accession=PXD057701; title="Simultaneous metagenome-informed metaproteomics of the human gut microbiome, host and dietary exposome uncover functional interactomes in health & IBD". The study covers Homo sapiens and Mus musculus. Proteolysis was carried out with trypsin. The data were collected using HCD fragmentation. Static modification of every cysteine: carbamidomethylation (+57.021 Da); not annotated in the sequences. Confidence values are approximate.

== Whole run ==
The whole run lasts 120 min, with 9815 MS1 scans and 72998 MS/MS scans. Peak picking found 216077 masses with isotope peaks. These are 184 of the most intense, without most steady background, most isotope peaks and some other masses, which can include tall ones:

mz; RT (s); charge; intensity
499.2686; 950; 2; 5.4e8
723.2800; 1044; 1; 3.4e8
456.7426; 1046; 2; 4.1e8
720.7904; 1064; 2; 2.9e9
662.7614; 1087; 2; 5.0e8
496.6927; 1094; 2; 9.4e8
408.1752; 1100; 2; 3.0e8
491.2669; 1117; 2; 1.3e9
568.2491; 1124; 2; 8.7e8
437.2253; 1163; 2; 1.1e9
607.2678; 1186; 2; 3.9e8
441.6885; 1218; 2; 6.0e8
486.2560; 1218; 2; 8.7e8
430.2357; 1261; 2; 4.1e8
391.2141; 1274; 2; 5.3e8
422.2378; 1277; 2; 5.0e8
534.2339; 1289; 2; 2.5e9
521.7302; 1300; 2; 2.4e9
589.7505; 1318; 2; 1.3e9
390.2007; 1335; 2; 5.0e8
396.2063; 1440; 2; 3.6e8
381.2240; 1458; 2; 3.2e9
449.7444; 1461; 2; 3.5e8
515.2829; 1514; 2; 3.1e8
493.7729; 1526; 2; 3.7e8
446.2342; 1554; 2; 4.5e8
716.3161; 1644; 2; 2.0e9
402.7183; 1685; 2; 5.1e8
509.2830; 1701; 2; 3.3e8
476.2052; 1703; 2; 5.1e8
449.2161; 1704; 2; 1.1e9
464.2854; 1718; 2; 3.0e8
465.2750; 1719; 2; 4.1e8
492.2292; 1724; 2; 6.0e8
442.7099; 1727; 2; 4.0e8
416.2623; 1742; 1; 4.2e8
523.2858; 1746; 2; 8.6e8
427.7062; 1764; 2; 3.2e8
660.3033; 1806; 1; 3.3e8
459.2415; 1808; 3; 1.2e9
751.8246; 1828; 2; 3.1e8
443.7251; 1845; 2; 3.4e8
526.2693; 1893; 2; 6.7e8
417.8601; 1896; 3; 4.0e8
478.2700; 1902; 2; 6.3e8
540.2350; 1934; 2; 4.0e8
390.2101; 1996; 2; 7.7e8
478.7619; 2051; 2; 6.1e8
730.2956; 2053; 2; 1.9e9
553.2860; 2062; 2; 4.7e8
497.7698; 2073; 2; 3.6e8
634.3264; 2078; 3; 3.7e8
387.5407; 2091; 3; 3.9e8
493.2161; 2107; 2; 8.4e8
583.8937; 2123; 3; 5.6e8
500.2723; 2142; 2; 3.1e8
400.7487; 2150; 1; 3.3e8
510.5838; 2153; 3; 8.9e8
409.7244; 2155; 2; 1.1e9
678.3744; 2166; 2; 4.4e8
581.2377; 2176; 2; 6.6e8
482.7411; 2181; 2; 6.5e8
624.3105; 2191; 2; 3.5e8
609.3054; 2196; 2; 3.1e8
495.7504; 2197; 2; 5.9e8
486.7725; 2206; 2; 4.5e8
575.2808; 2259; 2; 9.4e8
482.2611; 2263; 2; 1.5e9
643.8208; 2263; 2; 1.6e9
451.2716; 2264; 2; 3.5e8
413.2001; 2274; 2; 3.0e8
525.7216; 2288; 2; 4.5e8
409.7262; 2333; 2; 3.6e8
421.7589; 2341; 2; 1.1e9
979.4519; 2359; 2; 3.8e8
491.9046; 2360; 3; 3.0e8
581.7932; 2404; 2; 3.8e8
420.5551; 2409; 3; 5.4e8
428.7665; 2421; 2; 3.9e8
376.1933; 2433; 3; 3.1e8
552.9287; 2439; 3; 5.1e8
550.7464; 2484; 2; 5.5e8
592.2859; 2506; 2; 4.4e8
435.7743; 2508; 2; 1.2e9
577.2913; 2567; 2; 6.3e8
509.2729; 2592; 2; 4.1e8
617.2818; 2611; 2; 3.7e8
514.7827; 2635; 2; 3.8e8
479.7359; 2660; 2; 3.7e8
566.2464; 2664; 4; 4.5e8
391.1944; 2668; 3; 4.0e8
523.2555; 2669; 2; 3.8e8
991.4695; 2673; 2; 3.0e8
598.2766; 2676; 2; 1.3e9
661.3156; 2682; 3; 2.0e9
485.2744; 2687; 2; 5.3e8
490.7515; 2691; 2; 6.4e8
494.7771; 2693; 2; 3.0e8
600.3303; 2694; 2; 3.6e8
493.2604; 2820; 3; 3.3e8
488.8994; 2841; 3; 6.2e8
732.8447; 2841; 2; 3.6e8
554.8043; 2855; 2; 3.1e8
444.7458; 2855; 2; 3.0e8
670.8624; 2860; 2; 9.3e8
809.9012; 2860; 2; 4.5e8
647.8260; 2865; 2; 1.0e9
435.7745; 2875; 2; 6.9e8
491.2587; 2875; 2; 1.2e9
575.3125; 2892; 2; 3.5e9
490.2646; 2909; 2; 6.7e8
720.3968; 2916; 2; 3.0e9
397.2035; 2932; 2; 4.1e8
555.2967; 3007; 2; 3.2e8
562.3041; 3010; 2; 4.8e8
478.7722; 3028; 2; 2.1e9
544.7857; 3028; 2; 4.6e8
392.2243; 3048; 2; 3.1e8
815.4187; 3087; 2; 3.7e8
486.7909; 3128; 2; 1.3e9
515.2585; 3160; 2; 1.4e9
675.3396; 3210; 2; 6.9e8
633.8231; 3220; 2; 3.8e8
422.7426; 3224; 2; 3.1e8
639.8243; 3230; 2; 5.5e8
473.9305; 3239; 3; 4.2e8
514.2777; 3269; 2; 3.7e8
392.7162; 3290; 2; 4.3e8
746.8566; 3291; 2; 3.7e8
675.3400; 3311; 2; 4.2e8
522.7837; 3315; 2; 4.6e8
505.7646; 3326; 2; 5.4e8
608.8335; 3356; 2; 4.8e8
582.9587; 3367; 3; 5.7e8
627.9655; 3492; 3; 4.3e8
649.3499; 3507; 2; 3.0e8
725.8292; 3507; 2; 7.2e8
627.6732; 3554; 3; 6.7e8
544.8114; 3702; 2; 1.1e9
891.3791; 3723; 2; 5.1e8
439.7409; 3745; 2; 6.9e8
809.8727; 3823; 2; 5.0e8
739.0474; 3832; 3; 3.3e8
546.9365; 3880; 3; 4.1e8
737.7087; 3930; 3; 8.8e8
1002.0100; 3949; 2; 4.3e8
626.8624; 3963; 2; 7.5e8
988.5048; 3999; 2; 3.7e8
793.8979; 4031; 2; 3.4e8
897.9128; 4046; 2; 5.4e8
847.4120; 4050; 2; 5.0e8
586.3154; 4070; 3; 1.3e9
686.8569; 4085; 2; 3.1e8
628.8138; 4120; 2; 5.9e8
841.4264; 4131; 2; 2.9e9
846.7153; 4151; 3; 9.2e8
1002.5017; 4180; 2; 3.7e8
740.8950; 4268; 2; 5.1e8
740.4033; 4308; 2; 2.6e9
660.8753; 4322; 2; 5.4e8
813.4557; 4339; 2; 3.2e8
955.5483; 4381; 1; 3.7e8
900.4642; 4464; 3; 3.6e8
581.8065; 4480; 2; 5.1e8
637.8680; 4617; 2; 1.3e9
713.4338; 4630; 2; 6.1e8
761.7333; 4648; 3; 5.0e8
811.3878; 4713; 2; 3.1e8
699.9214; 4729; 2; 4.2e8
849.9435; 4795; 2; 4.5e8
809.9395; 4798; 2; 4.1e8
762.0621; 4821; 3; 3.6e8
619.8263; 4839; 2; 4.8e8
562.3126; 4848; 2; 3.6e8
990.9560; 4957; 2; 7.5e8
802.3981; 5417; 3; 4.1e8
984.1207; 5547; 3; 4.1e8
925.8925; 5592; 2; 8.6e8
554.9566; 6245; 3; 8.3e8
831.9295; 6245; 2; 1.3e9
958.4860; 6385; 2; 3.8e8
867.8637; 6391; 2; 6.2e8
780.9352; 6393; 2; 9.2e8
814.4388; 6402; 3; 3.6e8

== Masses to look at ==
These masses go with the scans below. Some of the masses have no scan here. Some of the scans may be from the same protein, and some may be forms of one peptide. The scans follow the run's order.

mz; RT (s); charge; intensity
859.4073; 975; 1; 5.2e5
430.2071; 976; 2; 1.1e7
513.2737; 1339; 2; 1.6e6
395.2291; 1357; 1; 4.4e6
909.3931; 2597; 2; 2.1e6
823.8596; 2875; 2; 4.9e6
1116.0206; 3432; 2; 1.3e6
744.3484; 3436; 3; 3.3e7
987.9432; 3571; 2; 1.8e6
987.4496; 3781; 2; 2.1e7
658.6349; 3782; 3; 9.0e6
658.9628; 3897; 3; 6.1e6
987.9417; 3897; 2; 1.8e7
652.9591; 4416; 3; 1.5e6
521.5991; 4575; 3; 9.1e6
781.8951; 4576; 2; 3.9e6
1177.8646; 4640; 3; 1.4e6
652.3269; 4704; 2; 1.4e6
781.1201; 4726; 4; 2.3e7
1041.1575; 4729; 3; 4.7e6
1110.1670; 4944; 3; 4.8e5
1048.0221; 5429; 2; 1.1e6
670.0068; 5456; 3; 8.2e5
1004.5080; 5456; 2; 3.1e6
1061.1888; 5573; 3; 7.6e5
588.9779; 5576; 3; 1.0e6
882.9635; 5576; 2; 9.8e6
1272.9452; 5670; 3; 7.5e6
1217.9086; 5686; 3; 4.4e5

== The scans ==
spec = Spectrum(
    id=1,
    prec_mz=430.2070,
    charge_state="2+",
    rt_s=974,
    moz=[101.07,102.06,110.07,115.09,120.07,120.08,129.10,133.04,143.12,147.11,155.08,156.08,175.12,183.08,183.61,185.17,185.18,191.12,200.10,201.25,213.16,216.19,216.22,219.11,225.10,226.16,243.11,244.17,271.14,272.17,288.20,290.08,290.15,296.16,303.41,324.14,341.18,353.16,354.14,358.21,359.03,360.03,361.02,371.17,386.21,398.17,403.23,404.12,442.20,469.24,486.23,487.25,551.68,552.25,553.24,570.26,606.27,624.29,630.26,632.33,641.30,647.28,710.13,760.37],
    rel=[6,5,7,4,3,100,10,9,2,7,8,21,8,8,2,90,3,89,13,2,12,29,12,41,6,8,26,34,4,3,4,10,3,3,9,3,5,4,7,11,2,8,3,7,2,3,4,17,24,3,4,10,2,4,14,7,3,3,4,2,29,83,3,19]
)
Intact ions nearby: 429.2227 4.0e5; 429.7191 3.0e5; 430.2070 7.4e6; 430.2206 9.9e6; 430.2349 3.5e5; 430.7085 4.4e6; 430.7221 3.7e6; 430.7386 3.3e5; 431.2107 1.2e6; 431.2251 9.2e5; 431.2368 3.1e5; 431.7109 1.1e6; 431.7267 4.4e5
Annotated peaks: {"101.07": "Imm-Q", "110.07": "Imm-H", "120.08": "Imm-F", "156.08": "y1", "191.12": "a2", "200.10": "int AQ", "219.11": "b2", "225.10": "y2-H2O", "243.11": "y2", "271.14": "int AQA", "290.15": "b3", "353.16": "y3-H2O", "354.14": "y3-NH3", "371.17": "y3", "442.20": "y4", "552.25": "y5-H2O", "553.24": "y5-NH3", "570.26": "y5", "641.30": "y6"}
Candidate: AFAQAQSH [confident]

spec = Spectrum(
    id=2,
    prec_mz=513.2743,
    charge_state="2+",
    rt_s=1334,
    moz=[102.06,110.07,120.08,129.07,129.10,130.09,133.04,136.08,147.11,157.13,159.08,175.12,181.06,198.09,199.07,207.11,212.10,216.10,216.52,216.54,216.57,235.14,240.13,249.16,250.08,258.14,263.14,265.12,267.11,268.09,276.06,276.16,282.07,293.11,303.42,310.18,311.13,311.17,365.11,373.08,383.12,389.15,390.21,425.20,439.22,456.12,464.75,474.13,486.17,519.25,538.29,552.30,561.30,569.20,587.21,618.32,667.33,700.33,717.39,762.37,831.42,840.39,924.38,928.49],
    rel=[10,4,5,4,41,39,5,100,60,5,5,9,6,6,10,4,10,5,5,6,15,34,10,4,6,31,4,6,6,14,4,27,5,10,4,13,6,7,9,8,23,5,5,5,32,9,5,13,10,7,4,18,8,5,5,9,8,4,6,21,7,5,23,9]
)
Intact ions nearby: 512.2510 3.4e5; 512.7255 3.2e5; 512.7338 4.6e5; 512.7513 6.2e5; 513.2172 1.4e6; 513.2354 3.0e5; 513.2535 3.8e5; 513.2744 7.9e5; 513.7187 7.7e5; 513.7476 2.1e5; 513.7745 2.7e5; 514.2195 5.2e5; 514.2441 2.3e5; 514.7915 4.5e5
Annotated peaks: {"102.06": "Imm-E", "175.12": "y1", "390.21": "y4", "464.75": "y9²⁺", "519.25": "y5", "618.32": "y6", "717.39": "y7", "762.37": "b8-H2O", "831.42": "y8", "928.49": "y9"}
Candidate: PPNVVEGSAR [fairly confident]

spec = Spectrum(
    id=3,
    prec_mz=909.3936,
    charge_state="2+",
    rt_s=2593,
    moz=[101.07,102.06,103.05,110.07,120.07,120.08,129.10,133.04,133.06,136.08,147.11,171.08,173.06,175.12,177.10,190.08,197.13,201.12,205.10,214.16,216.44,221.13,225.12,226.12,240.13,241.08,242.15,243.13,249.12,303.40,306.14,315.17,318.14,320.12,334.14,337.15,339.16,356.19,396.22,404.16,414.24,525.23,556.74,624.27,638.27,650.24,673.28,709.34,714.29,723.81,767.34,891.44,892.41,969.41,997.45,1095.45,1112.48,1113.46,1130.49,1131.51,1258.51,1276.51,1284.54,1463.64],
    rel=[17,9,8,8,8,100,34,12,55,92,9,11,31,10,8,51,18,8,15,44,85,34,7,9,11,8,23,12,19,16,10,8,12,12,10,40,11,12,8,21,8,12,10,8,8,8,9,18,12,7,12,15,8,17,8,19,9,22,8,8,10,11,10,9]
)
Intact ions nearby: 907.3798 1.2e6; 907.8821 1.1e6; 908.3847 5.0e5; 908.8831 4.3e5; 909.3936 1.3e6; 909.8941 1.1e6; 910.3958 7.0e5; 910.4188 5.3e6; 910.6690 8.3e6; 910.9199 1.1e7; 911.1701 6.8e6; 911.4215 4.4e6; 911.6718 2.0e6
Annotated peaks: {"101.07": "a1", "110.07": "Imm-H", "120.08": "Imm-F", "133.06": "y1", "136.08": "Imm-Y", "173.06": "y2-NH3", "177.10": "int FG-CO", "190.08": "y2", "205.10": "int FG", "214.16": "a2", "221.13": "int TF-CO", "225.12": "b2-NH3", "242.15": "b2", "249.12": "int TF", "306.14": "int TFG", "320.12": "y3-NH3", "337.15": "y3", "339.16": "b3-NH3", "356.19": "b3", "525.23": "y5", "556.74": "b10-H2O²⁺", "638.27": "b11-H2O²⁺", "767.34": "b6-NH3", "969.41": "b8-NH3", "1112.48": "b10-H2O", "1113.46": "b10-NH3", "1130.49": "b10", "1276.51": "b11-NH3", "1463.64": "b13-H2O"}
Candidate: QLNYQHSDGSYSTFGN [fairly confident]

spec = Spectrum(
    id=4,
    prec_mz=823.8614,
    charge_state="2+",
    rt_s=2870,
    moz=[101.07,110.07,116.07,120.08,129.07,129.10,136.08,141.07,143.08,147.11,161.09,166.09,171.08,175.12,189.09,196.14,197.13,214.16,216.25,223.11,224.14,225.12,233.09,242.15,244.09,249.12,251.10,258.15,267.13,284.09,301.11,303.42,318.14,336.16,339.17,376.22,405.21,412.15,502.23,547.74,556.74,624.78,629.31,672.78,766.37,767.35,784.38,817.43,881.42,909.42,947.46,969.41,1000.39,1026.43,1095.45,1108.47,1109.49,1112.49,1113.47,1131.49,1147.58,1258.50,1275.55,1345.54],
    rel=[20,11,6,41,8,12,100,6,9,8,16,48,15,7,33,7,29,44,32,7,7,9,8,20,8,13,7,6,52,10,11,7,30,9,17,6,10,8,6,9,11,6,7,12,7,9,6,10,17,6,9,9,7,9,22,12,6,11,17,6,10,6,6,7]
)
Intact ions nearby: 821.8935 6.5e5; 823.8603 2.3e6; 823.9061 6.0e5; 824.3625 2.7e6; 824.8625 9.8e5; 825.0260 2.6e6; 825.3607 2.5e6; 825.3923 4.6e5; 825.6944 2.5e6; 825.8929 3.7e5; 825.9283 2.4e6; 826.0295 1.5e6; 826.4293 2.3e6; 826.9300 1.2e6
Annotated peaks: {"101.07": "a1", "110.07": "Imm-H", "120.08": "Imm-F", "136.08": "Imm-Y", "161.09": "int ST-CO", "166.09": "y1", "171.08": "int ST-H2O", "189.09": "int ST", "214.16": "a2", "223.11": "int SY-CO", "224.14": "b2-H2O", "225.12": "b2-NH3", "233.09": "int SY-H2O", "242.15": "b2", "249.12": "y2-H2O", "251.10": "int SY", "267.13": "y2", "336.16": "y3-H2O", "339.17": "b3-NH3", "502.23": "b4-NH3", "556.74": "b10-H2O²⁺", "629.31": "b5-H2O", "766.37": "b6-H2O", "767.35": "b6-NH3", "784.38": "b6", "969.41": "b8-NH3", "1000.39": "y9", "1026.43": "b9-NH3", "1112.49": "b10-H2O", "1113.47": "b10-NH3", "1275.55": "b11-H2O"}
Candidate: QLNYQHSDGSYSTF [fairly confident]

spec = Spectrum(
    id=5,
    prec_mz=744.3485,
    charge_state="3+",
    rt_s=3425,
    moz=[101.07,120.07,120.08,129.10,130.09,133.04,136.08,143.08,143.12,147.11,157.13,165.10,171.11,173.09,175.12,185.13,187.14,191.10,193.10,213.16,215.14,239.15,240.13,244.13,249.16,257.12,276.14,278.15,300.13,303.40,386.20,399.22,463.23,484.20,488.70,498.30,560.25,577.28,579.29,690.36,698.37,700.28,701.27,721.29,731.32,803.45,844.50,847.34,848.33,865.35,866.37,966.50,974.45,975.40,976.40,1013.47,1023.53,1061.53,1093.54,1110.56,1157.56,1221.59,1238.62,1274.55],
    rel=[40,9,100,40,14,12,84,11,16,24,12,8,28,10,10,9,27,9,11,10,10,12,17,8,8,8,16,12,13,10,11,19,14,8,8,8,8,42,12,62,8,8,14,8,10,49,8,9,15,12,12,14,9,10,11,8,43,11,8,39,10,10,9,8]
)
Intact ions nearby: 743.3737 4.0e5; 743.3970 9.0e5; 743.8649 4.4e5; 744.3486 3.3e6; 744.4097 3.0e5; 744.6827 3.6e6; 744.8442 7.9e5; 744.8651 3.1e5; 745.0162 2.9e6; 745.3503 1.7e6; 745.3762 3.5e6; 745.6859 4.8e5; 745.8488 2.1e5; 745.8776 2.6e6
Annotated peaks: {"101.07": "a1", "120.08": "Imm-F", "129.10": "y1-H2O", "130.09": "y1-NH3", "133.04": "Imm-C(cam)", "136.08": "Imm-Y", "147.11": "y1", "239.15": "b2-H2O", "240.13": "b2-NH3", "257.12": "int QQ", "276.14": "int FQ", "278.15": "y2", "300.13": "int NNA", "386.20": "b3", "463.23": "y4", "484.20": "b4-NH3", "560.25": "y5-NH3", "577.28": "y5", "690.36": "y6", "700.28": "b6-H2O", "803.45": "y7", "847.34": "b7-H2O", "848.33": "b7-NH3", "865.35": "b7", "966.50": "y8", "975.40": "b8-H2O", "976.40": "b8-H2O+i", "1023.53": "y9", "1093.54": "y10-NH3", "1110.56": "y10", "1221.59": "y11-NH3", "1238.62": "y11"}
Candidate: QKEN(+0.98)GCFQQSGYLLNNAMK [confident]

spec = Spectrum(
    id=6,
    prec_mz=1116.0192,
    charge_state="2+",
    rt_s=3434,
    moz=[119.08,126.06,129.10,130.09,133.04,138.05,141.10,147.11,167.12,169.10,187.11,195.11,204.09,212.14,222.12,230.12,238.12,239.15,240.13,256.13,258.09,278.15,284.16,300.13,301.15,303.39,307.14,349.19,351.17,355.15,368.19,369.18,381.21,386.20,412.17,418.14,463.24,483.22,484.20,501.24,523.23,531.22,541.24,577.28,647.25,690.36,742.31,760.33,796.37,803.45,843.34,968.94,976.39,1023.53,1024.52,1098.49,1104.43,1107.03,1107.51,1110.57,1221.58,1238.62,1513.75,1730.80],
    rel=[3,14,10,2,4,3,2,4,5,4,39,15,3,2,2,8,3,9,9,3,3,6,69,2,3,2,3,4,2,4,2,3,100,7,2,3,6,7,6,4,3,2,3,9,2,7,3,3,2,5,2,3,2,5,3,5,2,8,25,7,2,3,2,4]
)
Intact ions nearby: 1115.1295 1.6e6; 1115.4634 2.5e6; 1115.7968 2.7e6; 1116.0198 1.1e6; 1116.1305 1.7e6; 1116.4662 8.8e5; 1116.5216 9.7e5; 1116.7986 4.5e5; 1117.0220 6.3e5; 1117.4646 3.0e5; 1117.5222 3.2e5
Same neutral mass as scan 5, at another charge and at about the same time. Shared peaks include that scan's y2, y4, y5, y6, y7, y9, y10 and y11.
Annotated peaks: {"129.10": "y1-H2O", "130.09": "y1-NH3", "133.04": "Imm-C(cam)", "147.11": "y1", "239.15": "b2-H2O", "240.13": "b2-NH3", "278.15": "y2", "300.13": "int NNA", "349.19": "y3", "368.19": "b3-H2O", "369.18": "b3-NH3", "386.20": "b3", "463.24": "y4", "483.22": "b4-H2O", "484.20": "b4-NH3", "501.24": "b4", "577.28": "y5", "690.36": "y6", "803.45": "y7", "968.94": "b17-NH3²⁺", "976.39": "b8-NH3", "1023.53": "y9", "1104.43": "b9-NH3", "1107.51": "prec-NH3²⁺", "1110.57": "y10", "1221.58": "y11-NH3", "1238.62": "y11", "1513.75": "y13", "1730.80": "y15"}
Candidate: QKEN(+0.98)GCFQQSGYLLNNAMK [confident]

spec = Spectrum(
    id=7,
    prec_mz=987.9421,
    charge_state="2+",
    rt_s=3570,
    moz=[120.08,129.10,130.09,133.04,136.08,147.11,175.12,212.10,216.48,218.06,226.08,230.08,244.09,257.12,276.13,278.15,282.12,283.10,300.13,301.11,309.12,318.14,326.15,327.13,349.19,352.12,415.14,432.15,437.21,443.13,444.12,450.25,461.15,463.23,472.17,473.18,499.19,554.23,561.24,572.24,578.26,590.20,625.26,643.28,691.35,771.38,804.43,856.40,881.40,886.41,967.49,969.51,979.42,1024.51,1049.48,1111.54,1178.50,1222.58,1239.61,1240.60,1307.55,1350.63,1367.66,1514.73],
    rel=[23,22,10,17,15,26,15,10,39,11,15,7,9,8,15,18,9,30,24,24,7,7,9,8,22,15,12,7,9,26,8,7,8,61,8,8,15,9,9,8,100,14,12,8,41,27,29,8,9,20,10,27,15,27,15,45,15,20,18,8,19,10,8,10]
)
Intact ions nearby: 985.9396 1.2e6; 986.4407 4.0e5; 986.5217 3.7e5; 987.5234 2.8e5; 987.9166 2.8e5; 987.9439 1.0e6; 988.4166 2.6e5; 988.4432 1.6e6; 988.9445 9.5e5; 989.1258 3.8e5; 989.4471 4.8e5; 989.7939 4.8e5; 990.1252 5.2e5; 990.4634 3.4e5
Relative to scan 5, the neutral mass is about 256.15 Da lighter. Recurring here: that scan's y1, y2 and y4.
Annotated peaks: {"120.08": "Imm-F", "129.10": "y1-H2O", "130.09": "y1-NH3", "133.04": "Imm-C(cam)", "136.08": "Imm-Y", "147.11": "y1", "218.06": "int GC", "226.08": "b2-H2O", "230.08": "int N(+0.98)N", "244.09": "b2", "257.12": "int QQ", "276.13": "int FQ", "278.15": "y2", "283.10": "b3-H2O", "301.11": "b3", "349.19": "y3", "432.15": "int N(+0.98)NAM", "443.13": "b4-H2O", "444.12": "b4-NH3", "461.15": "b4", "463.23": "y4", "561.24": "y5-NH3", "578.26": "y5", "590.20": "b5-H2O", "691.35": "y6", "804.43": "y7", "967.49": "y8", "979.42": "prec-NH3²⁺", "1024.51": "y9", "1111.54": "y10", "1222.58": "y11-NH3", "1239.61": "y11", "1350.63": "y12-NH3", "1367.66": "y12", "1514.73": "y13"}
Candidate: ENGCFQQSGYLLN(+0.98)NAMK [fairly confident] or ENGCFQQSGYLLNN(+0.98)AMK [doubtful]
The peaks do not settle the modification site.

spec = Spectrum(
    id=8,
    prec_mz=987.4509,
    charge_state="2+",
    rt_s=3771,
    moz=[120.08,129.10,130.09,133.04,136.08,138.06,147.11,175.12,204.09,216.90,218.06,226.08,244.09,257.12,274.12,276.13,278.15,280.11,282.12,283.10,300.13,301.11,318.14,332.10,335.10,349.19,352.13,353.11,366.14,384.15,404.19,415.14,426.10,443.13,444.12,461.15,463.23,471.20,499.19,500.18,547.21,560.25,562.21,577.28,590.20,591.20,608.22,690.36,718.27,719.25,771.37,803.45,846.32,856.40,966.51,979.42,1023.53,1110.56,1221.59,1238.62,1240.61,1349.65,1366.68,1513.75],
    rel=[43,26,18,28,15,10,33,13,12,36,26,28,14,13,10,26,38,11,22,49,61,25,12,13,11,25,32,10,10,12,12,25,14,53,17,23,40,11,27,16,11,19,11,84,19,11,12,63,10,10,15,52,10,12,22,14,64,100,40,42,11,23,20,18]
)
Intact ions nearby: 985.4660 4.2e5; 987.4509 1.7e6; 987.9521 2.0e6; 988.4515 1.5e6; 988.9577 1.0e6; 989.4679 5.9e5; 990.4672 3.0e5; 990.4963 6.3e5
Relative to scan 7, this peptide measures about 0.98 Da lighter. Recurring here: that scan's b2, b3, b4, y1, y2, y3 and y4. Moved by the same mass: scan 7's y5 to 577.28, y6 to 690.36, y7 to 803.45, y8 to 966.51, y9 to 1023.53.
Annotated peaks: {"120.08": "Imm-F", "129.10": "y1-H2O", "130.09": "y1-NH3", "133.04": "Imm-C(cam)", "136.08": "Imm-Y", "147.11": "y1", "218.06": "int GC", "226.08": "b2-H2O", "244.09": "b2", "257.12": "int QQ", "276.13": "int FQ", "278.15": "y2", "283.10": "b3-H2O", "300.13": "int NNA", "301.11": "b3", "332.10": "int NGC", "349.19": "y3", "404.19": "int FQQ", "443.13": "b4-H2O", "444.12": "b4-NH3", "461.15": "b4", "463.23": "y4", "560.25": "y5-NH3", "577.28": "y5", "590.20": "b5-H2O", "608.22": "b5", "690.36": "y6", "718.27": "b6-H2O", "719.25": "b6-NH3", "803.45": "y7", "846.32": "b7-H2O", "966.51": "y8", "1023.53": "y9", "1110.56": "y10", "1221.59": "y11-NH3", "1238.62": "y11", "1349.65": "y12-NH3", "1366.68": "y12", "1513.75": "y13"}
Candidate: ENGCFQQSGYLLNNAMK [confident]

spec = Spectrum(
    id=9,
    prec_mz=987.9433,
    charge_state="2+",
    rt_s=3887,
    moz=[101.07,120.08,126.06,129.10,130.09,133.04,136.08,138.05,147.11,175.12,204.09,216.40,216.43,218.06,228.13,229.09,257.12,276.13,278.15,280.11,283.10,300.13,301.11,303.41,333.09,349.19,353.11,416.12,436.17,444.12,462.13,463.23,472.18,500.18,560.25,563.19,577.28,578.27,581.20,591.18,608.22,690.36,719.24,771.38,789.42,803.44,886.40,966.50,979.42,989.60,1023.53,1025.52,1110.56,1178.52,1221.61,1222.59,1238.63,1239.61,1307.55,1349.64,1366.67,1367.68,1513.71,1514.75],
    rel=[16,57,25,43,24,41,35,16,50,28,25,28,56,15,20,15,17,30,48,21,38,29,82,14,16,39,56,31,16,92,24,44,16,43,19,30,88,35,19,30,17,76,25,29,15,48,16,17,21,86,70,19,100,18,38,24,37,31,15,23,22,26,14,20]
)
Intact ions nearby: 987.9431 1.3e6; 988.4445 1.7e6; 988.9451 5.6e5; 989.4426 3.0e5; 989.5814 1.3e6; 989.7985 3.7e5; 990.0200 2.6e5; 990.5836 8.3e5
The same precursor as scan 7, but 5 min later. A modification may sit on another residue here, which would move the fragments between the two sites. Recurring here: that scan's y1, y2, y3 and y4.
Annotated peaks: {"101.07": "Imm-Q", "120.08": "Imm-F", "129.10": "y1-H2O", "130.09": "y1-NH3", "133.04": "Imm-C(cam)", "136.08": "Imm-Y", "147.11": "y1", "218.06": "int GC", "228.13": "int LN", "229.09": "int NN", "257.12": "int QQ", "276.13": "int FQ", "278.15": "y2", "300.13": "int NNA", "333.09": "int N(+0.98)GC", "349.19": "y3", "436.17": "int CFQ", "444.12": "b4-H2O", "462.13": "b4", "463.23": "y4", "560.25": "y5-NH3", "577.28": "y5", "591.18": "b5-H2O", "690.36": "y6", "719.24": "b6-H2O", "803.44": "y7", "966.50": "y8", "979.42": "prec-NH3²⁺", "1023.53": "y9", "1110.56": "y10", "1221.61": "y11-NH3", "1238.63": "y11", "1349.64": "y12-NH3", "1366.67": "y12", "1367.68": "y12+i"}
Candidate: EN(+0.98)GCFQQSGYLLNNAMK [fairly confident]

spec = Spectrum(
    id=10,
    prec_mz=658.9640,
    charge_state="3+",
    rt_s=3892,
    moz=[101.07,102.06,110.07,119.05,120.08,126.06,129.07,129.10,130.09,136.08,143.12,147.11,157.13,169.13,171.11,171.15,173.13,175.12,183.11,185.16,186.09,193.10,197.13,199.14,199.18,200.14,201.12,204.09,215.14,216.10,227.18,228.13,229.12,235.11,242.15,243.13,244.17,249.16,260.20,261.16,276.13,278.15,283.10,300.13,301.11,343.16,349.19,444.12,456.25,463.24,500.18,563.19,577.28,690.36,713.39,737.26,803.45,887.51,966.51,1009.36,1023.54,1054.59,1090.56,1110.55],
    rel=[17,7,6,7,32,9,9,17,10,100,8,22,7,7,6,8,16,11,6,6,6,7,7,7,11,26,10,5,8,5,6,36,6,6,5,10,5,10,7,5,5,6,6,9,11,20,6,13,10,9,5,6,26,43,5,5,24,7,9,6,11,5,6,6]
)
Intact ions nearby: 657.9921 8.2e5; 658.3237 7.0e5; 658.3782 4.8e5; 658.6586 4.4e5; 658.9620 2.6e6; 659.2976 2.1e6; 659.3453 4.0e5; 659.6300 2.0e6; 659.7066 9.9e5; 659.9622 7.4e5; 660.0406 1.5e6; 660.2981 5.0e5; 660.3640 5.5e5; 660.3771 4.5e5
Same neutral mass as scan 7, at another charge, but 5 min later. A modification may sit on another residue here, which would move the fragments between the two sites. Recurring here: that scan's y1, y2, y3 and y4.
Annotated peaks: {"101.07": "Imm-Q", "102.06": "a1", "120.08": "Imm-F", "129.10": "y1-H2O", "130.09": "y1-NH3", "136.08": "Imm-Y", "147.11": "y1", "186.09": "int NA", "199.18": "int LL-CO", "200.14": "int LN-CO", "216.10": "int QS", "227.18": "int LL", "228.13": "int LN", "276.13": "int FQ", "278.15": "y2", "349.19": "y3", "444.12": "b4-H2O", "463.24": "y4", "577.28": "y5", "690.36": "y6", "737.26": "b6", "803.45": "y7", "966.51": "y8", "1009.36": "b9", "1023.54": "y9", "1110.55": "y10"}
Candidate: EN(+0.98)GCFQQSGYLLNNAMK [fairly confident] or ENGCFQ(+0.98)QSGYLLNNAMK [doubtful]
The peaks do not settle the modification site.

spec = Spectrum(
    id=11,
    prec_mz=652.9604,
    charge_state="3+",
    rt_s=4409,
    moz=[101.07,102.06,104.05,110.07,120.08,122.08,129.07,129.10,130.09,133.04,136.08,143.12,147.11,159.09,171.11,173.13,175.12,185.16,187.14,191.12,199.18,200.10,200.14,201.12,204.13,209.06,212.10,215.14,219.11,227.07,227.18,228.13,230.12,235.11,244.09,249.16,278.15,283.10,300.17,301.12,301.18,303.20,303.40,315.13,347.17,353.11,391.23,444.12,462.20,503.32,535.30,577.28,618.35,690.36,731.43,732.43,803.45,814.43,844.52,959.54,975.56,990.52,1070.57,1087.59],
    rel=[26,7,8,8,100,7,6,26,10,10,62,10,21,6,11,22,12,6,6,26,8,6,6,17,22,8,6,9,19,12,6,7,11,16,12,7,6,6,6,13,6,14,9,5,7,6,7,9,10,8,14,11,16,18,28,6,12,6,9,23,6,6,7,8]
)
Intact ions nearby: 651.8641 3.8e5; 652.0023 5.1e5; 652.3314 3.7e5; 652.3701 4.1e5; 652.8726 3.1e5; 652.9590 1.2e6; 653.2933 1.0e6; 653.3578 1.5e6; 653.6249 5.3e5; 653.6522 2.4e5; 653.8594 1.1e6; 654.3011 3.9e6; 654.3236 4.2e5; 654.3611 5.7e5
Annotated peaks: none made
Candidate: not identified

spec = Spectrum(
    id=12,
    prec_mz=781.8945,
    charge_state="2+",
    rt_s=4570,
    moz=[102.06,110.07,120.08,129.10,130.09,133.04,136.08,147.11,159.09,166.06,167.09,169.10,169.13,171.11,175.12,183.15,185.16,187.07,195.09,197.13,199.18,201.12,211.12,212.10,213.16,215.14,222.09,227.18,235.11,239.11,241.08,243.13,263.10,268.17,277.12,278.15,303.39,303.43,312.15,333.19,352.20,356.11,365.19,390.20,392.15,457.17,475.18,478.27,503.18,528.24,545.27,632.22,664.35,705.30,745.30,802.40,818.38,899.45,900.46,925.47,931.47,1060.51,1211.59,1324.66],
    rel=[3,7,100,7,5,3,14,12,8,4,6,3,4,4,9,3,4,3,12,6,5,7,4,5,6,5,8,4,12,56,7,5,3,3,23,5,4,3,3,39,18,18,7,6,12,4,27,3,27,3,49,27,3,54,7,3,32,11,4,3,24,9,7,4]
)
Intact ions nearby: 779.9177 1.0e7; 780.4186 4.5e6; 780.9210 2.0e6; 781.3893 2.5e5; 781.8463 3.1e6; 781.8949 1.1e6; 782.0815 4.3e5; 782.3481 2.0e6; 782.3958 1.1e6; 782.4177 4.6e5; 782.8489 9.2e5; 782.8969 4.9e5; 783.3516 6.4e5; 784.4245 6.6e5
Annotated peaks: {"110.07": "Imm-H", "120.08": "Imm-F", "129.10": "y1-H2O", "130.09": "y1-NH3", "147.11": "y1", "159.09": "Imm-W", "211.12": "a2", "239.11": "b2", "278.15": "y2", "352.20": "b3", "365.19": "y3", "478.27": "y4", "664.35": "y5", "899.45": "b8", "925.47": "y7", "1211.59": "y10", "1324.66": "y11"}
Candidate: THITNAFNWLSMK [confident]

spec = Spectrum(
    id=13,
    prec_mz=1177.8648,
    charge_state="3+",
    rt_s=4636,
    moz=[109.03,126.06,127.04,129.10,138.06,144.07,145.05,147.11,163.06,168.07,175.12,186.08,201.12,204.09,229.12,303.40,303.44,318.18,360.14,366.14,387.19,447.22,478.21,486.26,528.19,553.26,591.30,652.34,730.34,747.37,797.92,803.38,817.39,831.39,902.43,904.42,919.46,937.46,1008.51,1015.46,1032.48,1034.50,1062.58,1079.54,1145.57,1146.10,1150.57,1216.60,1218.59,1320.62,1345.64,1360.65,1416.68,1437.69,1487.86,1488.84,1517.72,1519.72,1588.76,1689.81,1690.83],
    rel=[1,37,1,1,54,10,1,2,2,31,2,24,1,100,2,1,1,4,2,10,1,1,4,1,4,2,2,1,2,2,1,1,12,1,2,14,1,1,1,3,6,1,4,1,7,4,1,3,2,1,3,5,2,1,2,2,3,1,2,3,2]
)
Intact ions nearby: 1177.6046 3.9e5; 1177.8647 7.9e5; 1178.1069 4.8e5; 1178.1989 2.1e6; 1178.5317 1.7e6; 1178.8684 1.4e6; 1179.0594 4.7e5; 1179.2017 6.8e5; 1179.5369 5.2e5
Annotated peaks: none made
Candidate: no peptide assigned

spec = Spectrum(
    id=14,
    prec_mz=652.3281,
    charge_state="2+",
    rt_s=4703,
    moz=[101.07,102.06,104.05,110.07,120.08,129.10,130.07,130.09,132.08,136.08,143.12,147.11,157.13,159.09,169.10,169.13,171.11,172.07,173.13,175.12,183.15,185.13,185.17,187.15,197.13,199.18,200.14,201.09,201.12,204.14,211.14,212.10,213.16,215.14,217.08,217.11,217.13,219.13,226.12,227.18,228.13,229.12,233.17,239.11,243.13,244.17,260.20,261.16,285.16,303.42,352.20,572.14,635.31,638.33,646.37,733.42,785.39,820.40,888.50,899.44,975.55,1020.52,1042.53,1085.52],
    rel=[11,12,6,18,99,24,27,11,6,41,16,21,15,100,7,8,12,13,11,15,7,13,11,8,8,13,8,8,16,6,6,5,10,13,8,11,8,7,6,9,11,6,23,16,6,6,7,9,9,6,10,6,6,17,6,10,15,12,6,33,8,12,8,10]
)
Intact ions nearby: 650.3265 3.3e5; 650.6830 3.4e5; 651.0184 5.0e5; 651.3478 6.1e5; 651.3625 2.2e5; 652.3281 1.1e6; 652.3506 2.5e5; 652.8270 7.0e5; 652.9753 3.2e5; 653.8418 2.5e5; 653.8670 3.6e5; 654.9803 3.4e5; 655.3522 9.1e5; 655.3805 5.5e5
Compared with scan 12, this peptide measures about 259.13 Da lighter. The peaks in common include that scan's b2, b3 and b8. Shifted by that mass: that scan's y4 to 219.13 (y2 here).
Annotated peaks: {"110.07": "Imm-H", "120.08": "Imm-F", "159.09": "Imm-W", "201.12": "y2-H2O", "219.13": "y2", "239.11": "b2", "352.20": "b3", "638.33": "b6", "785.39": "b7", "899.44": "b8", "1085.52": "b9"}
Candidate: THITNAFNWLS [confident]

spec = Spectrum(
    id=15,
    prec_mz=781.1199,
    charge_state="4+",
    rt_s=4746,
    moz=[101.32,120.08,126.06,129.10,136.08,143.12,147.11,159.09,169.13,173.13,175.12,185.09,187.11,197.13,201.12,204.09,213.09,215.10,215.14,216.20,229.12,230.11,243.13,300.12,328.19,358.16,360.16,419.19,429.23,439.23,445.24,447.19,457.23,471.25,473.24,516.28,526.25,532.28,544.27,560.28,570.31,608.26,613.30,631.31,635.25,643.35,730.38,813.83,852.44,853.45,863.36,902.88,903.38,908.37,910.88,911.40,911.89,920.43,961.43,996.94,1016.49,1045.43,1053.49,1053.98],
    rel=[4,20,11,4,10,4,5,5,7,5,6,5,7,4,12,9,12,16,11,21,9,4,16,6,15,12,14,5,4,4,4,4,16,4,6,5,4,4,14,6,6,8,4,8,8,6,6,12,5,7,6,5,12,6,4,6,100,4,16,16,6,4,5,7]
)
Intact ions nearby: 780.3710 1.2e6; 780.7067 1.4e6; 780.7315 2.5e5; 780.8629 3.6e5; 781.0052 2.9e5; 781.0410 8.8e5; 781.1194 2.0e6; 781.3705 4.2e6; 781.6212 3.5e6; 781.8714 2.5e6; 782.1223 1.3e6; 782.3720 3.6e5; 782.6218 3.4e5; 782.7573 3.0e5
Annotated peaks: {"120.08": "Imm-F", "169.13": "int VP-CO", "173.13": "int IS-CO", "175.12": "y1", "185.09": "int SP", "187.11": "a2", "197.13": "int VP", "201.12": "int IS", "213.09": "int PD", "215.10": "b2", "215.14": "int LE-CO", "229.12": "int DL", "243.13": "int LE", "300.12": "int SPD", "328.19": "b3", "358.16": "int DLE", "360.16": "int PDF", "429.23": "a4", "439.23": "b4-H2O", "447.19": "int SPDF", "457.23": "b4", "471.25": "int DLEI", "473.24": "int PDFL", "544.27": "int PDFLA", "570.31": "b5", "608.26": "y16³⁺", "635.25": "y5", "643.35": "int PDFLAV", "813.83": "y14²⁺", "863.36": "y15²⁺", "902.88": "y16-H2O²⁺", "903.38": "y16-NH3²⁺", "908.37": "y7", "911.89": "y16²⁺", "961.43": "y17²⁺", "996.94": "y18²⁺", "1016.49": "b9", "1045.43": "y8", "1053.49": "y19²⁺"}
Candidate: VDLEISPDFLAVPVGGHENSHCICGNER [confident]

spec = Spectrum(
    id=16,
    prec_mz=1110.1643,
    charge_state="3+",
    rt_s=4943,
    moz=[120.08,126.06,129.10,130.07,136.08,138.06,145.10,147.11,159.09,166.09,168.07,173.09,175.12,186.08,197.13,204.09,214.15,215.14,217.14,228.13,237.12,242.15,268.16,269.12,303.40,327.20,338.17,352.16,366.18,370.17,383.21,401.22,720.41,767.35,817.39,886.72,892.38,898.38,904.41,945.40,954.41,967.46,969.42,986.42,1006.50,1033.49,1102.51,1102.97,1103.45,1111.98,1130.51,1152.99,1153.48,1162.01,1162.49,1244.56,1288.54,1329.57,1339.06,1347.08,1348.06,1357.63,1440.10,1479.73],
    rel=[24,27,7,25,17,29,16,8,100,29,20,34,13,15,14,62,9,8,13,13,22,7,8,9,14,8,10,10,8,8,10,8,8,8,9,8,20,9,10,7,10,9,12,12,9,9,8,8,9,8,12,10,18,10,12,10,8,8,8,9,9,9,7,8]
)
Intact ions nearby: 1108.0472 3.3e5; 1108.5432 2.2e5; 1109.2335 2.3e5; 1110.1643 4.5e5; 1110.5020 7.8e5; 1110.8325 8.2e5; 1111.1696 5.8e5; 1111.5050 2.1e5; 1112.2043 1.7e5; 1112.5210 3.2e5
Annotated peaks: {"120.08": "Imm-F", "136.08": "Imm-Y", "159.09": "Imm-W", "166.09": "y1", "214.15": "a2", "237.12": "y2", "242.15": "b2", "269.12": "int PGN", "338.17": "y3", "370.17": "int GNTP", "383.21": "int TWL-H2O", "401.22": "int TWL", "767.35": "b6-NH3", "1006.50": "y9", "1102.97": "b21-NH3²⁺", "1152.99": "b22-H2O²⁺", "1153.48": "b22-NH3²⁺", "1162.01": "b22²⁺"}
Candidate: QLNYQHSDGSYSTFGNHGGGNTPGNTWLTAF [tentative]

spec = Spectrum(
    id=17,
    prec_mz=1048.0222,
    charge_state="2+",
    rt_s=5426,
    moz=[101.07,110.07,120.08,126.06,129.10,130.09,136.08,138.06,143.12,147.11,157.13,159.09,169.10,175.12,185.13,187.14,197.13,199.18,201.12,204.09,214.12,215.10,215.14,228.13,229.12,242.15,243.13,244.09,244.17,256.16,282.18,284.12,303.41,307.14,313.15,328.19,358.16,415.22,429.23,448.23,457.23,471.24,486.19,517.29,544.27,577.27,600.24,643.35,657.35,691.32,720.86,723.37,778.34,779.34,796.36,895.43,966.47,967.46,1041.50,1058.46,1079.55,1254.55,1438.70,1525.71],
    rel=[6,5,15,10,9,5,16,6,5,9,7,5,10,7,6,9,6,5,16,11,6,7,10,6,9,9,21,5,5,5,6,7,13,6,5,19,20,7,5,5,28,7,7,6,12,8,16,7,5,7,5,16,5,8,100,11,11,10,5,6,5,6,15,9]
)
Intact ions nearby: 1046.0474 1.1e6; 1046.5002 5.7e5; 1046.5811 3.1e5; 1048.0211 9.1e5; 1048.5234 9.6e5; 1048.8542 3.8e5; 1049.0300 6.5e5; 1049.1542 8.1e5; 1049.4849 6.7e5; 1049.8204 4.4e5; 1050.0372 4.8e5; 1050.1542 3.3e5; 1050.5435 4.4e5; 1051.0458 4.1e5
Against scan 15, this peptide measures about 1026.42 Da lighter. Shared peaks include that scan's b2, b3 and b4.
Annotated peaks: {"110.07": "Imm-H", "120.08": "Imm-F", "157.13": "int LA-CO", "185.13": "int LA", "197.13": "int VP", "201.12": "int IS", "214.12": "int VGG", "215.10": "b2", "215.14": "int LE-CO", "229.12": "int DL", "243.13": "int LE", "244.09": "int EN", "328.19": "b3", "358.16": "int DLE", "429.23": "a4", "448.23": "int PVGGH", "457.23": "b4", "471.24": "int DLEI", "486.19": "y4", "577.27": "int PVGGHE", "600.24": "y6", "643.35": "int PDFLAV", "657.35": "b6", "778.34": "y8-H2O", "779.34": "y8-NH3", "796.36": "y8", "895.43": "y9", "966.47": "y10", "1079.55": "y11", "1438.70": "y14", "1525.71": "y15"}
Candidate: VDLEISPDFLAVPVGGHENS [confident]

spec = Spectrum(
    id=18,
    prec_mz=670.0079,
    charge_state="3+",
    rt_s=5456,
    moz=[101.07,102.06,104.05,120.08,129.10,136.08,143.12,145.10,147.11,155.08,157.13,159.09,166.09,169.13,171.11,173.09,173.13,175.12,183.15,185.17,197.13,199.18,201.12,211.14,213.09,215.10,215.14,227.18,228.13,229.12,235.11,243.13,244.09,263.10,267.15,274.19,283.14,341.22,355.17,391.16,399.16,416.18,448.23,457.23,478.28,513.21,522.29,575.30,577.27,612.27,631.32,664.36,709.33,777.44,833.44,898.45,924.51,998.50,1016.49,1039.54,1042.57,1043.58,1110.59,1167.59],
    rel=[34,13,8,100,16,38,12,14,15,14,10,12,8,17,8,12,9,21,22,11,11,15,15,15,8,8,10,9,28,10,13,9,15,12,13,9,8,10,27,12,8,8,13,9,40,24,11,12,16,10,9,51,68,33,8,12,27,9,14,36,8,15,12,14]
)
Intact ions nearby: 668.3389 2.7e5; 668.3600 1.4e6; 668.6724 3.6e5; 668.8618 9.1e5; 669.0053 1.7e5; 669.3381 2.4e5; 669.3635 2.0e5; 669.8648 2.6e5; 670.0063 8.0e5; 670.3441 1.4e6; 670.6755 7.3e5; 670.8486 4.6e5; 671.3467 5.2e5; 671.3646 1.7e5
Compared with scan 17, the neutral mass is about 87.03 Da lighter. Recurring here: that scan's b2 and b4. Moved by the same mass: that scan's y4 to 399.16 (y3 here), y6 to 513.21 (y5 here), y8 to 709.33 (y7 here).
Annotated peaks: {"102.06": "Imm-E", "120.08": "Imm-F", "215.10": "b2", "244.09": "y2-H2O", "355.17": "y7²⁺", "399.16": "y3", "448.23": "int PVGGH", "457.23": "b4", "513.21": "y5", "577.27": "int PVGGHE", "612.27": "y6", "709.33": "y7", "1016.49": "b9"}
Candidate: VDLEISPDFLAVPVGGHEN [fairly confident]

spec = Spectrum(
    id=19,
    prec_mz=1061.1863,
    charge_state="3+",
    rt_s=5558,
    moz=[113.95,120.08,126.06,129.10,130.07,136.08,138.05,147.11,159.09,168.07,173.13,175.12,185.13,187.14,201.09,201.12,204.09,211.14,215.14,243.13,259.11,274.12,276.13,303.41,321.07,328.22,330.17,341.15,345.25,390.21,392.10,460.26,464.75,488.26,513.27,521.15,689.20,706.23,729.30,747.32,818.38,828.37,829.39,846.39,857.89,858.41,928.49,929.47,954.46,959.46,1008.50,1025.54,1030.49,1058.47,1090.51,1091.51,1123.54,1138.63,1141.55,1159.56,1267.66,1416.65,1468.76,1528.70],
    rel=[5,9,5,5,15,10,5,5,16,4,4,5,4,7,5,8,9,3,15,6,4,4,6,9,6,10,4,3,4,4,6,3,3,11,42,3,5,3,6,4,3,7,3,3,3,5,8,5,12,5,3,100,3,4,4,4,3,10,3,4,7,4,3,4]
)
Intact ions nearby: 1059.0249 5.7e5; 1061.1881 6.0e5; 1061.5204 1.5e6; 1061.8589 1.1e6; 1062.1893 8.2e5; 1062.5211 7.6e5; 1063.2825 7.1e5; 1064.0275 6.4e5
Compared with scan 2, this peptide measures about 2156.00 Da heavier. Shared peaks include that scan's y1, y4, y9 and y9²⁺.
Annotated peaks: {"159.09": "Imm-W", "173.13": "int SL-CO", "175.12": "y1", "187.14": "a2", "201.12": "int SL", "211.14": "int LP", "215.14": "b2", "243.13": "int EL", "274.12": "int LC", "328.22": "b3", "330.17": "int SLE", "341.15": "int PQD", "390.21": "y4", "460.26": "a4", "464.75": "y9²⁺", "488.26": "b4", "513.27": "y10²⁺", "928.49": "y9", "1008.50": "y10-NH3", "1025.54": "y10", "1030.49": "a9", "1058.47": "b9", "1138.63": "y11", "1267.66": "y12", "1528.70": "b13"}
Candidate: TLLCPQDTELQDNWSLELPPNVVEGSAR [fairly confident]

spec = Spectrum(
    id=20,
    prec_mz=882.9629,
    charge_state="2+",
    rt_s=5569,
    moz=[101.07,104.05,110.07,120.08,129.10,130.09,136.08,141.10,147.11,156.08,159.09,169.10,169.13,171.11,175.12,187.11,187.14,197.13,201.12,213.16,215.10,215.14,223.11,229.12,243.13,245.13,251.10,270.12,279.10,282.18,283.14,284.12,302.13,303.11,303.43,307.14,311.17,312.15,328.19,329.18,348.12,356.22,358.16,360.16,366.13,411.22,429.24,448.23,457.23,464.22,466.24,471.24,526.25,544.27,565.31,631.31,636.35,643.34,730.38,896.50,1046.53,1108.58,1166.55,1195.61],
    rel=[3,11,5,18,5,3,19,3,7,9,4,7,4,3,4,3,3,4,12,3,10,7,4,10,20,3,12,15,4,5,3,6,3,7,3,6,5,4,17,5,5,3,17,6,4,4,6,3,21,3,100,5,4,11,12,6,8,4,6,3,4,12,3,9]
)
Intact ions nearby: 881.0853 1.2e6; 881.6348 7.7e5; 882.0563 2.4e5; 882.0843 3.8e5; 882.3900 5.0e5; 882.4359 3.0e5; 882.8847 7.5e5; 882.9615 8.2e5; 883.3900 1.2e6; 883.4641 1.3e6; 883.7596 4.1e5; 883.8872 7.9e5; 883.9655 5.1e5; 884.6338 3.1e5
Compared with scan 18, the neutral mass is about 243.09 Da lighter. The peaks in common include that scan's b2 and b4. Moved by the same mass: that scan's y3 to 156.08 (y1 here), y5 to 270.12 (y3 here), y7 to 466.24 (y5 here).
Annotated peaks: {"110.07": "Imm-H", "120.08": "Imm-F", "156.08": "y1", "169.13": "int VP-CO", "171.11": "int AV", "187.11": "a2", "197.13": "int VP", "201.12": "int IS", "215.10": "b2", "215.14": "int LE-CO", "229.12": "int DL", "243.13": "int LE", "270.12": "y3", "311.17": "int PVGG", "328.19": "b3", "356.22": "int LEI", "358.16": "int DLE", "360.16": "int PDF", "429.24": "a4", "457.23": "b4", "466.24": "y5", "471.24": "int DLEI", "544.27": "int PDFLA", "565.31": "y6", "636.35": "y7", "643.34": "int PDFLAV", "896.50": "y9", "1108.58": "y11", "1195.61": "y12"}
Candidate: VDLEISPDFLAVPVGGH [confident]

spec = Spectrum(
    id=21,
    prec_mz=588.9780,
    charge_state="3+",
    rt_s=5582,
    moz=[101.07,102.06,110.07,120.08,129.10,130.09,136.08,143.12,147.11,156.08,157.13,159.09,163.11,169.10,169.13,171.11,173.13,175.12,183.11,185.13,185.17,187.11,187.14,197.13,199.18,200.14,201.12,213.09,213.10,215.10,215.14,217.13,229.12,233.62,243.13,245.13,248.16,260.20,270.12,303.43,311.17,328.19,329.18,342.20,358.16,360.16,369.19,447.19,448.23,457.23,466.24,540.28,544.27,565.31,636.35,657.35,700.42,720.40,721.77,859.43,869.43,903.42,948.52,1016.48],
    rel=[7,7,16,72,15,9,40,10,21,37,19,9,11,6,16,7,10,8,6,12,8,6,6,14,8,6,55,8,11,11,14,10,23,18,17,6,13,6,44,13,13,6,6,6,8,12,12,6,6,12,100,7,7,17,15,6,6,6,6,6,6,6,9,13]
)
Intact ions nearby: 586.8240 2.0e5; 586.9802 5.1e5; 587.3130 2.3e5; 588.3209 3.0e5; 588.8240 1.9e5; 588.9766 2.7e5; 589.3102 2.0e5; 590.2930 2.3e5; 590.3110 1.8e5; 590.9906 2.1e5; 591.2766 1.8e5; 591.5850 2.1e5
The same neutral mass as scan 20, in a different charge state and at about the same time. Recurring here: scan 20's b2, b3, b4, y1, y3, y5, y6 and y7.
Annotated peaks: {"102.06": "Imm-E", "110.07": "Imm-H", "120.08": "Imm-F", "143.12": "int AV-CO", "156.08": "y1", "157.13": "int LA-CO", "169.13": "int VP-CO", "171.11": "int AV", "173.13": "int IS-CO", "183.11": "int IS-H2O", "185.13": "int LA", "187.11": "a2", "197.13": "int VP", "201.12": "int IS", "213.10": "y2", "215.10": "b2", "215.14": "int LE-CO", "229.12": "int DL", "233.62": "y5²⁺", "243.13": "int LE", "270.12": "y3", "311.17": "int PVGG", "328.19": "b3", "358.16": "int DLE", "360.16": "int PDF", "369.19": "y4", "447.19": "int SPDF", "457.23": "b4", "466.24": "y5", "565.31": "y6", "636.35": "y7", "657.35": "b6", "869.43": "b8", "1016.48": "b9"}
Candidate: VDLEISPDFLAVPVGGH [confident]

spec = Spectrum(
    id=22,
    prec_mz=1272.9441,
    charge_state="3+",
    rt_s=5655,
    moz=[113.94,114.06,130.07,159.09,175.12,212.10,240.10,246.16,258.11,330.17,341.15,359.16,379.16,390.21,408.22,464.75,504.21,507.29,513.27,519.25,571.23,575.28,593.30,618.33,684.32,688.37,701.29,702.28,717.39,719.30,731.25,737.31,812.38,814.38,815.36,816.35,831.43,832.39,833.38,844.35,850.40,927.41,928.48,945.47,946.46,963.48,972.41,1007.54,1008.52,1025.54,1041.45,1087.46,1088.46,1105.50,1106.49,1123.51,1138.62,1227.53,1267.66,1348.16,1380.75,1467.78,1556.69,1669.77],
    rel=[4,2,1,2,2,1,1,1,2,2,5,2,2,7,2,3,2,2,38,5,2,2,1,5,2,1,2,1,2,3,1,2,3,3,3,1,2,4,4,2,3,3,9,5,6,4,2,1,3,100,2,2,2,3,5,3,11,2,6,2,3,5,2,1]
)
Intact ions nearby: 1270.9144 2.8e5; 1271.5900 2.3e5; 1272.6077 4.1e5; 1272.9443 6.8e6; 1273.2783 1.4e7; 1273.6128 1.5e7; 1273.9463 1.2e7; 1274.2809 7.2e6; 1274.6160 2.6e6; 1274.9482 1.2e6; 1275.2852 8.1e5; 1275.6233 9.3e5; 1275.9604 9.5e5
Relative to scan 19, this peptide measures about 635.27 Da heavier. Recurring here: scan 19's y1, y4, y9, y9²⁺, y10, y10²⁺, y11 and y12. Shifted by that mass: that scan's b2 to 850.40 (b7 here), b3 to 963.48 (b8 here), b4 to 1123.51 (b9 here).
Annotated peaks: {"159.09": "Imm-W", "175.12": "y1", "212.10": "int PN", "240.10": "b2-H2O", "246.16": "y2", "258.11": "b2", "330.17": "int SLE", "341.15": "b3-H2O", "359.16": "b3", "379.16": "int TYN", "390.21": "y4", "408.22": "int PPNV", "464.75": "y9²⁺", "504.21": "b4-H2O", "507.29": "int PPNVV", "513.27": "y10²⁺", "519.25": "y5", "571.23": "int PQDTE", "618.33": "y6", "684.32": "int PQDTEL", "717.39": "y7", "719.30": "b6-H2O", "737.31": "b6", "831.43": "y8", "832.39": "b7-H2O", "850.40": "b7", "928.48": "y9", "945.47": "b8-H2O", "946.46": "b8-NH3", "963.48": "b8", "1007.54": "y10-H2O", "1008.52": "y10-NH3", "1025.54": "y10", "1105.50": "b9-H2O", "1106.49": "b9-NH3", "1123.51": "b9", "1138.62": "y11", "1267.66": "y12", "1380.75": "y13", "1467.78": "y14"}
Candidate: EQTYNTLLCPQDTELQDNWSLELPPNVVEGSAR [confident]

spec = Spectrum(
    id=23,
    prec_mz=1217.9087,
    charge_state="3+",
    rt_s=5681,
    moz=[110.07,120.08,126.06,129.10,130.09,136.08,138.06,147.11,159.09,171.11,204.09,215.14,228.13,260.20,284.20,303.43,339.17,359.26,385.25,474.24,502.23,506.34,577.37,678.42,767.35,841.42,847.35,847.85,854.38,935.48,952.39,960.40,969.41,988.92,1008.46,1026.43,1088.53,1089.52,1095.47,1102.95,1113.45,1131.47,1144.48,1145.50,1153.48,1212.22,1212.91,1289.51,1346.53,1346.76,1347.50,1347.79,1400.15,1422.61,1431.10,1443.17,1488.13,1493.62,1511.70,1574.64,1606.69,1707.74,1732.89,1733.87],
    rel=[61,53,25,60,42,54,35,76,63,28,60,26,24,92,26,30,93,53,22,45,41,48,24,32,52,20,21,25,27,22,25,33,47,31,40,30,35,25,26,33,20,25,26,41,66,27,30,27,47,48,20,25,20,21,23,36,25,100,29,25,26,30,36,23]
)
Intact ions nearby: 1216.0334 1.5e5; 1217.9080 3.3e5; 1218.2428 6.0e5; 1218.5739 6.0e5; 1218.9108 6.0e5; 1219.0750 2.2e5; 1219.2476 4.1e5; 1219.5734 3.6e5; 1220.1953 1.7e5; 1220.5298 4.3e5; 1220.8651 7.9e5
Annotated peaks: {"110.07": "Imm-H", "120.08": "Imm-F", "129.10": "y1-H2O", "130.09": "y1-NH3", "136.08": "Imm-Y", "147.11": "y1", "159.09": "Imm-W", "215.14": "int LT", "228.13": "int LN", "260.20": "y2", "339.17": "b3", "359.26": "y3", "474.24": "a4", "502.23": "b4", "506.34": "y4", "577.37": "y5", "678.42": "y6", "767.35": "b6", "854.38": "b7", "935.48": "y18²⁺", "952.39": "b8-NH3", "960.40": "b17²⁺", "969.41": "b8", "988.92": "b18²⁺", "1026.43": "b9", "1095.47": "b10-H2O", "1102.95": "b21²⁺", "1113.45": "b10", "1144.48": "b22-H2O²⁺", "1153.48": "b22²⁺", "1212.22": "prec-NH3³⁺", "1346.53": "b12-NH3", "1346.76": "y12", "1431.10": "b27²⁺", "1443.17": "y28²⁺", "1511.70": "y29²⁺", "1732.89": "y17"}
Candidate: (-17.03)-QLNYQHSDGSYSTFGNHGGGNTPGNTWLTAFVLK [confident]

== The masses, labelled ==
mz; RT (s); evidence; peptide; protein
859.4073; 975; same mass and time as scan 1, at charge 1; AFAQAQSH; Pzp
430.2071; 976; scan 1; AFAQAQSH; Pzp
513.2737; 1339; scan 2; PPNVVEGSAR; Pzp
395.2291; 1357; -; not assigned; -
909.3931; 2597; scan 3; QLNYQHSDGSYSTFGN; Pzp
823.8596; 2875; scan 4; QLNYQHSDGSYSTF; Pzp
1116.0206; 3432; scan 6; QKEN(+0.98)GCFQQSGYLLNNAMK; Pzp
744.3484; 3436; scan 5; QKEN(+0.98)GCFQQSGYLLNNAMK; Pzp
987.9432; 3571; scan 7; ENGCFQQSGYLLN(+0.98)NAMK (site uncertain); Pzp
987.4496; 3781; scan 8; ENGCFQQSGYLLNNAMK; Pzp
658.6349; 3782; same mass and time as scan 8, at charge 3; ENGCFQQSGYLLNNAMK; Pzp
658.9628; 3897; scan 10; EN(+0.98)GCFQQSGYLLNNAMK (site uncertain); Pzp
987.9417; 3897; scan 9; EN(+0.98)GCFQQSGYLLNNAMK; Pzp
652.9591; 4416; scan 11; not assigned; -
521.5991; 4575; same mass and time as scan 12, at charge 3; THITNAFNWLSMK; Pzp
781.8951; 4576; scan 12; THITNAFNWLSMK; Pzp
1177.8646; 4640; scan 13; not assigned; -
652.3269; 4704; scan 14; THITNAFNWLS; Pzp
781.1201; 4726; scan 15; VDLEISPDFLAVPVGGHENSHCICGNER; Pzp
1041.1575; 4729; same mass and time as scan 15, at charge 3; VDLEISPDFLAVPVGGHENSHCICGNER; Pzp
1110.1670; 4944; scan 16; QLNYQHSDGSYSTFGNHGGGNTPGNTWLTAF (uncertain); Pzp, if the peptide is right
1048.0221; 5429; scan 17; VDLEISPDFLAVPVGGHENS; Pzp
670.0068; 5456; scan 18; VDLEISPDFLAVPVGGHEN; Pzp
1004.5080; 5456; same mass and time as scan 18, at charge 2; VDLEISPDFLAVPVGGHEN; Pzp
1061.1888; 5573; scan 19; TLLCPQDTELQDNWSLELPPNVVEGSAR; Pzp
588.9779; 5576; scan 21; VDLEISPDFLAVPVGGH; Pzp
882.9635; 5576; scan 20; VDLEISPDFLAVPVGGH; Pzp
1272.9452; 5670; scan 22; EQTYNTLLCPQDTELQDNWSLELPPNVVEGSAR; Pzp
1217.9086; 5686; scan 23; (-17.03)-QLNYQHSDGSYSTFGNHGGGNTPGNTWLTAFVLK; Pzp

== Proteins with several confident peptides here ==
- Scans 1, 2, 3, 4, 5, 6, 7, 8, 9, 10, 12, 14, 15, 17, 18, 19, 20, 21, 22 and 23: 15 peptides of Pregnancy zone protein (Pzp, Q61838, Mus musculus). These scans cover residues 838-865, 925-957, 1027-1068 and 1074-1105 of its 1495 residues. Scan 16 may belong here too.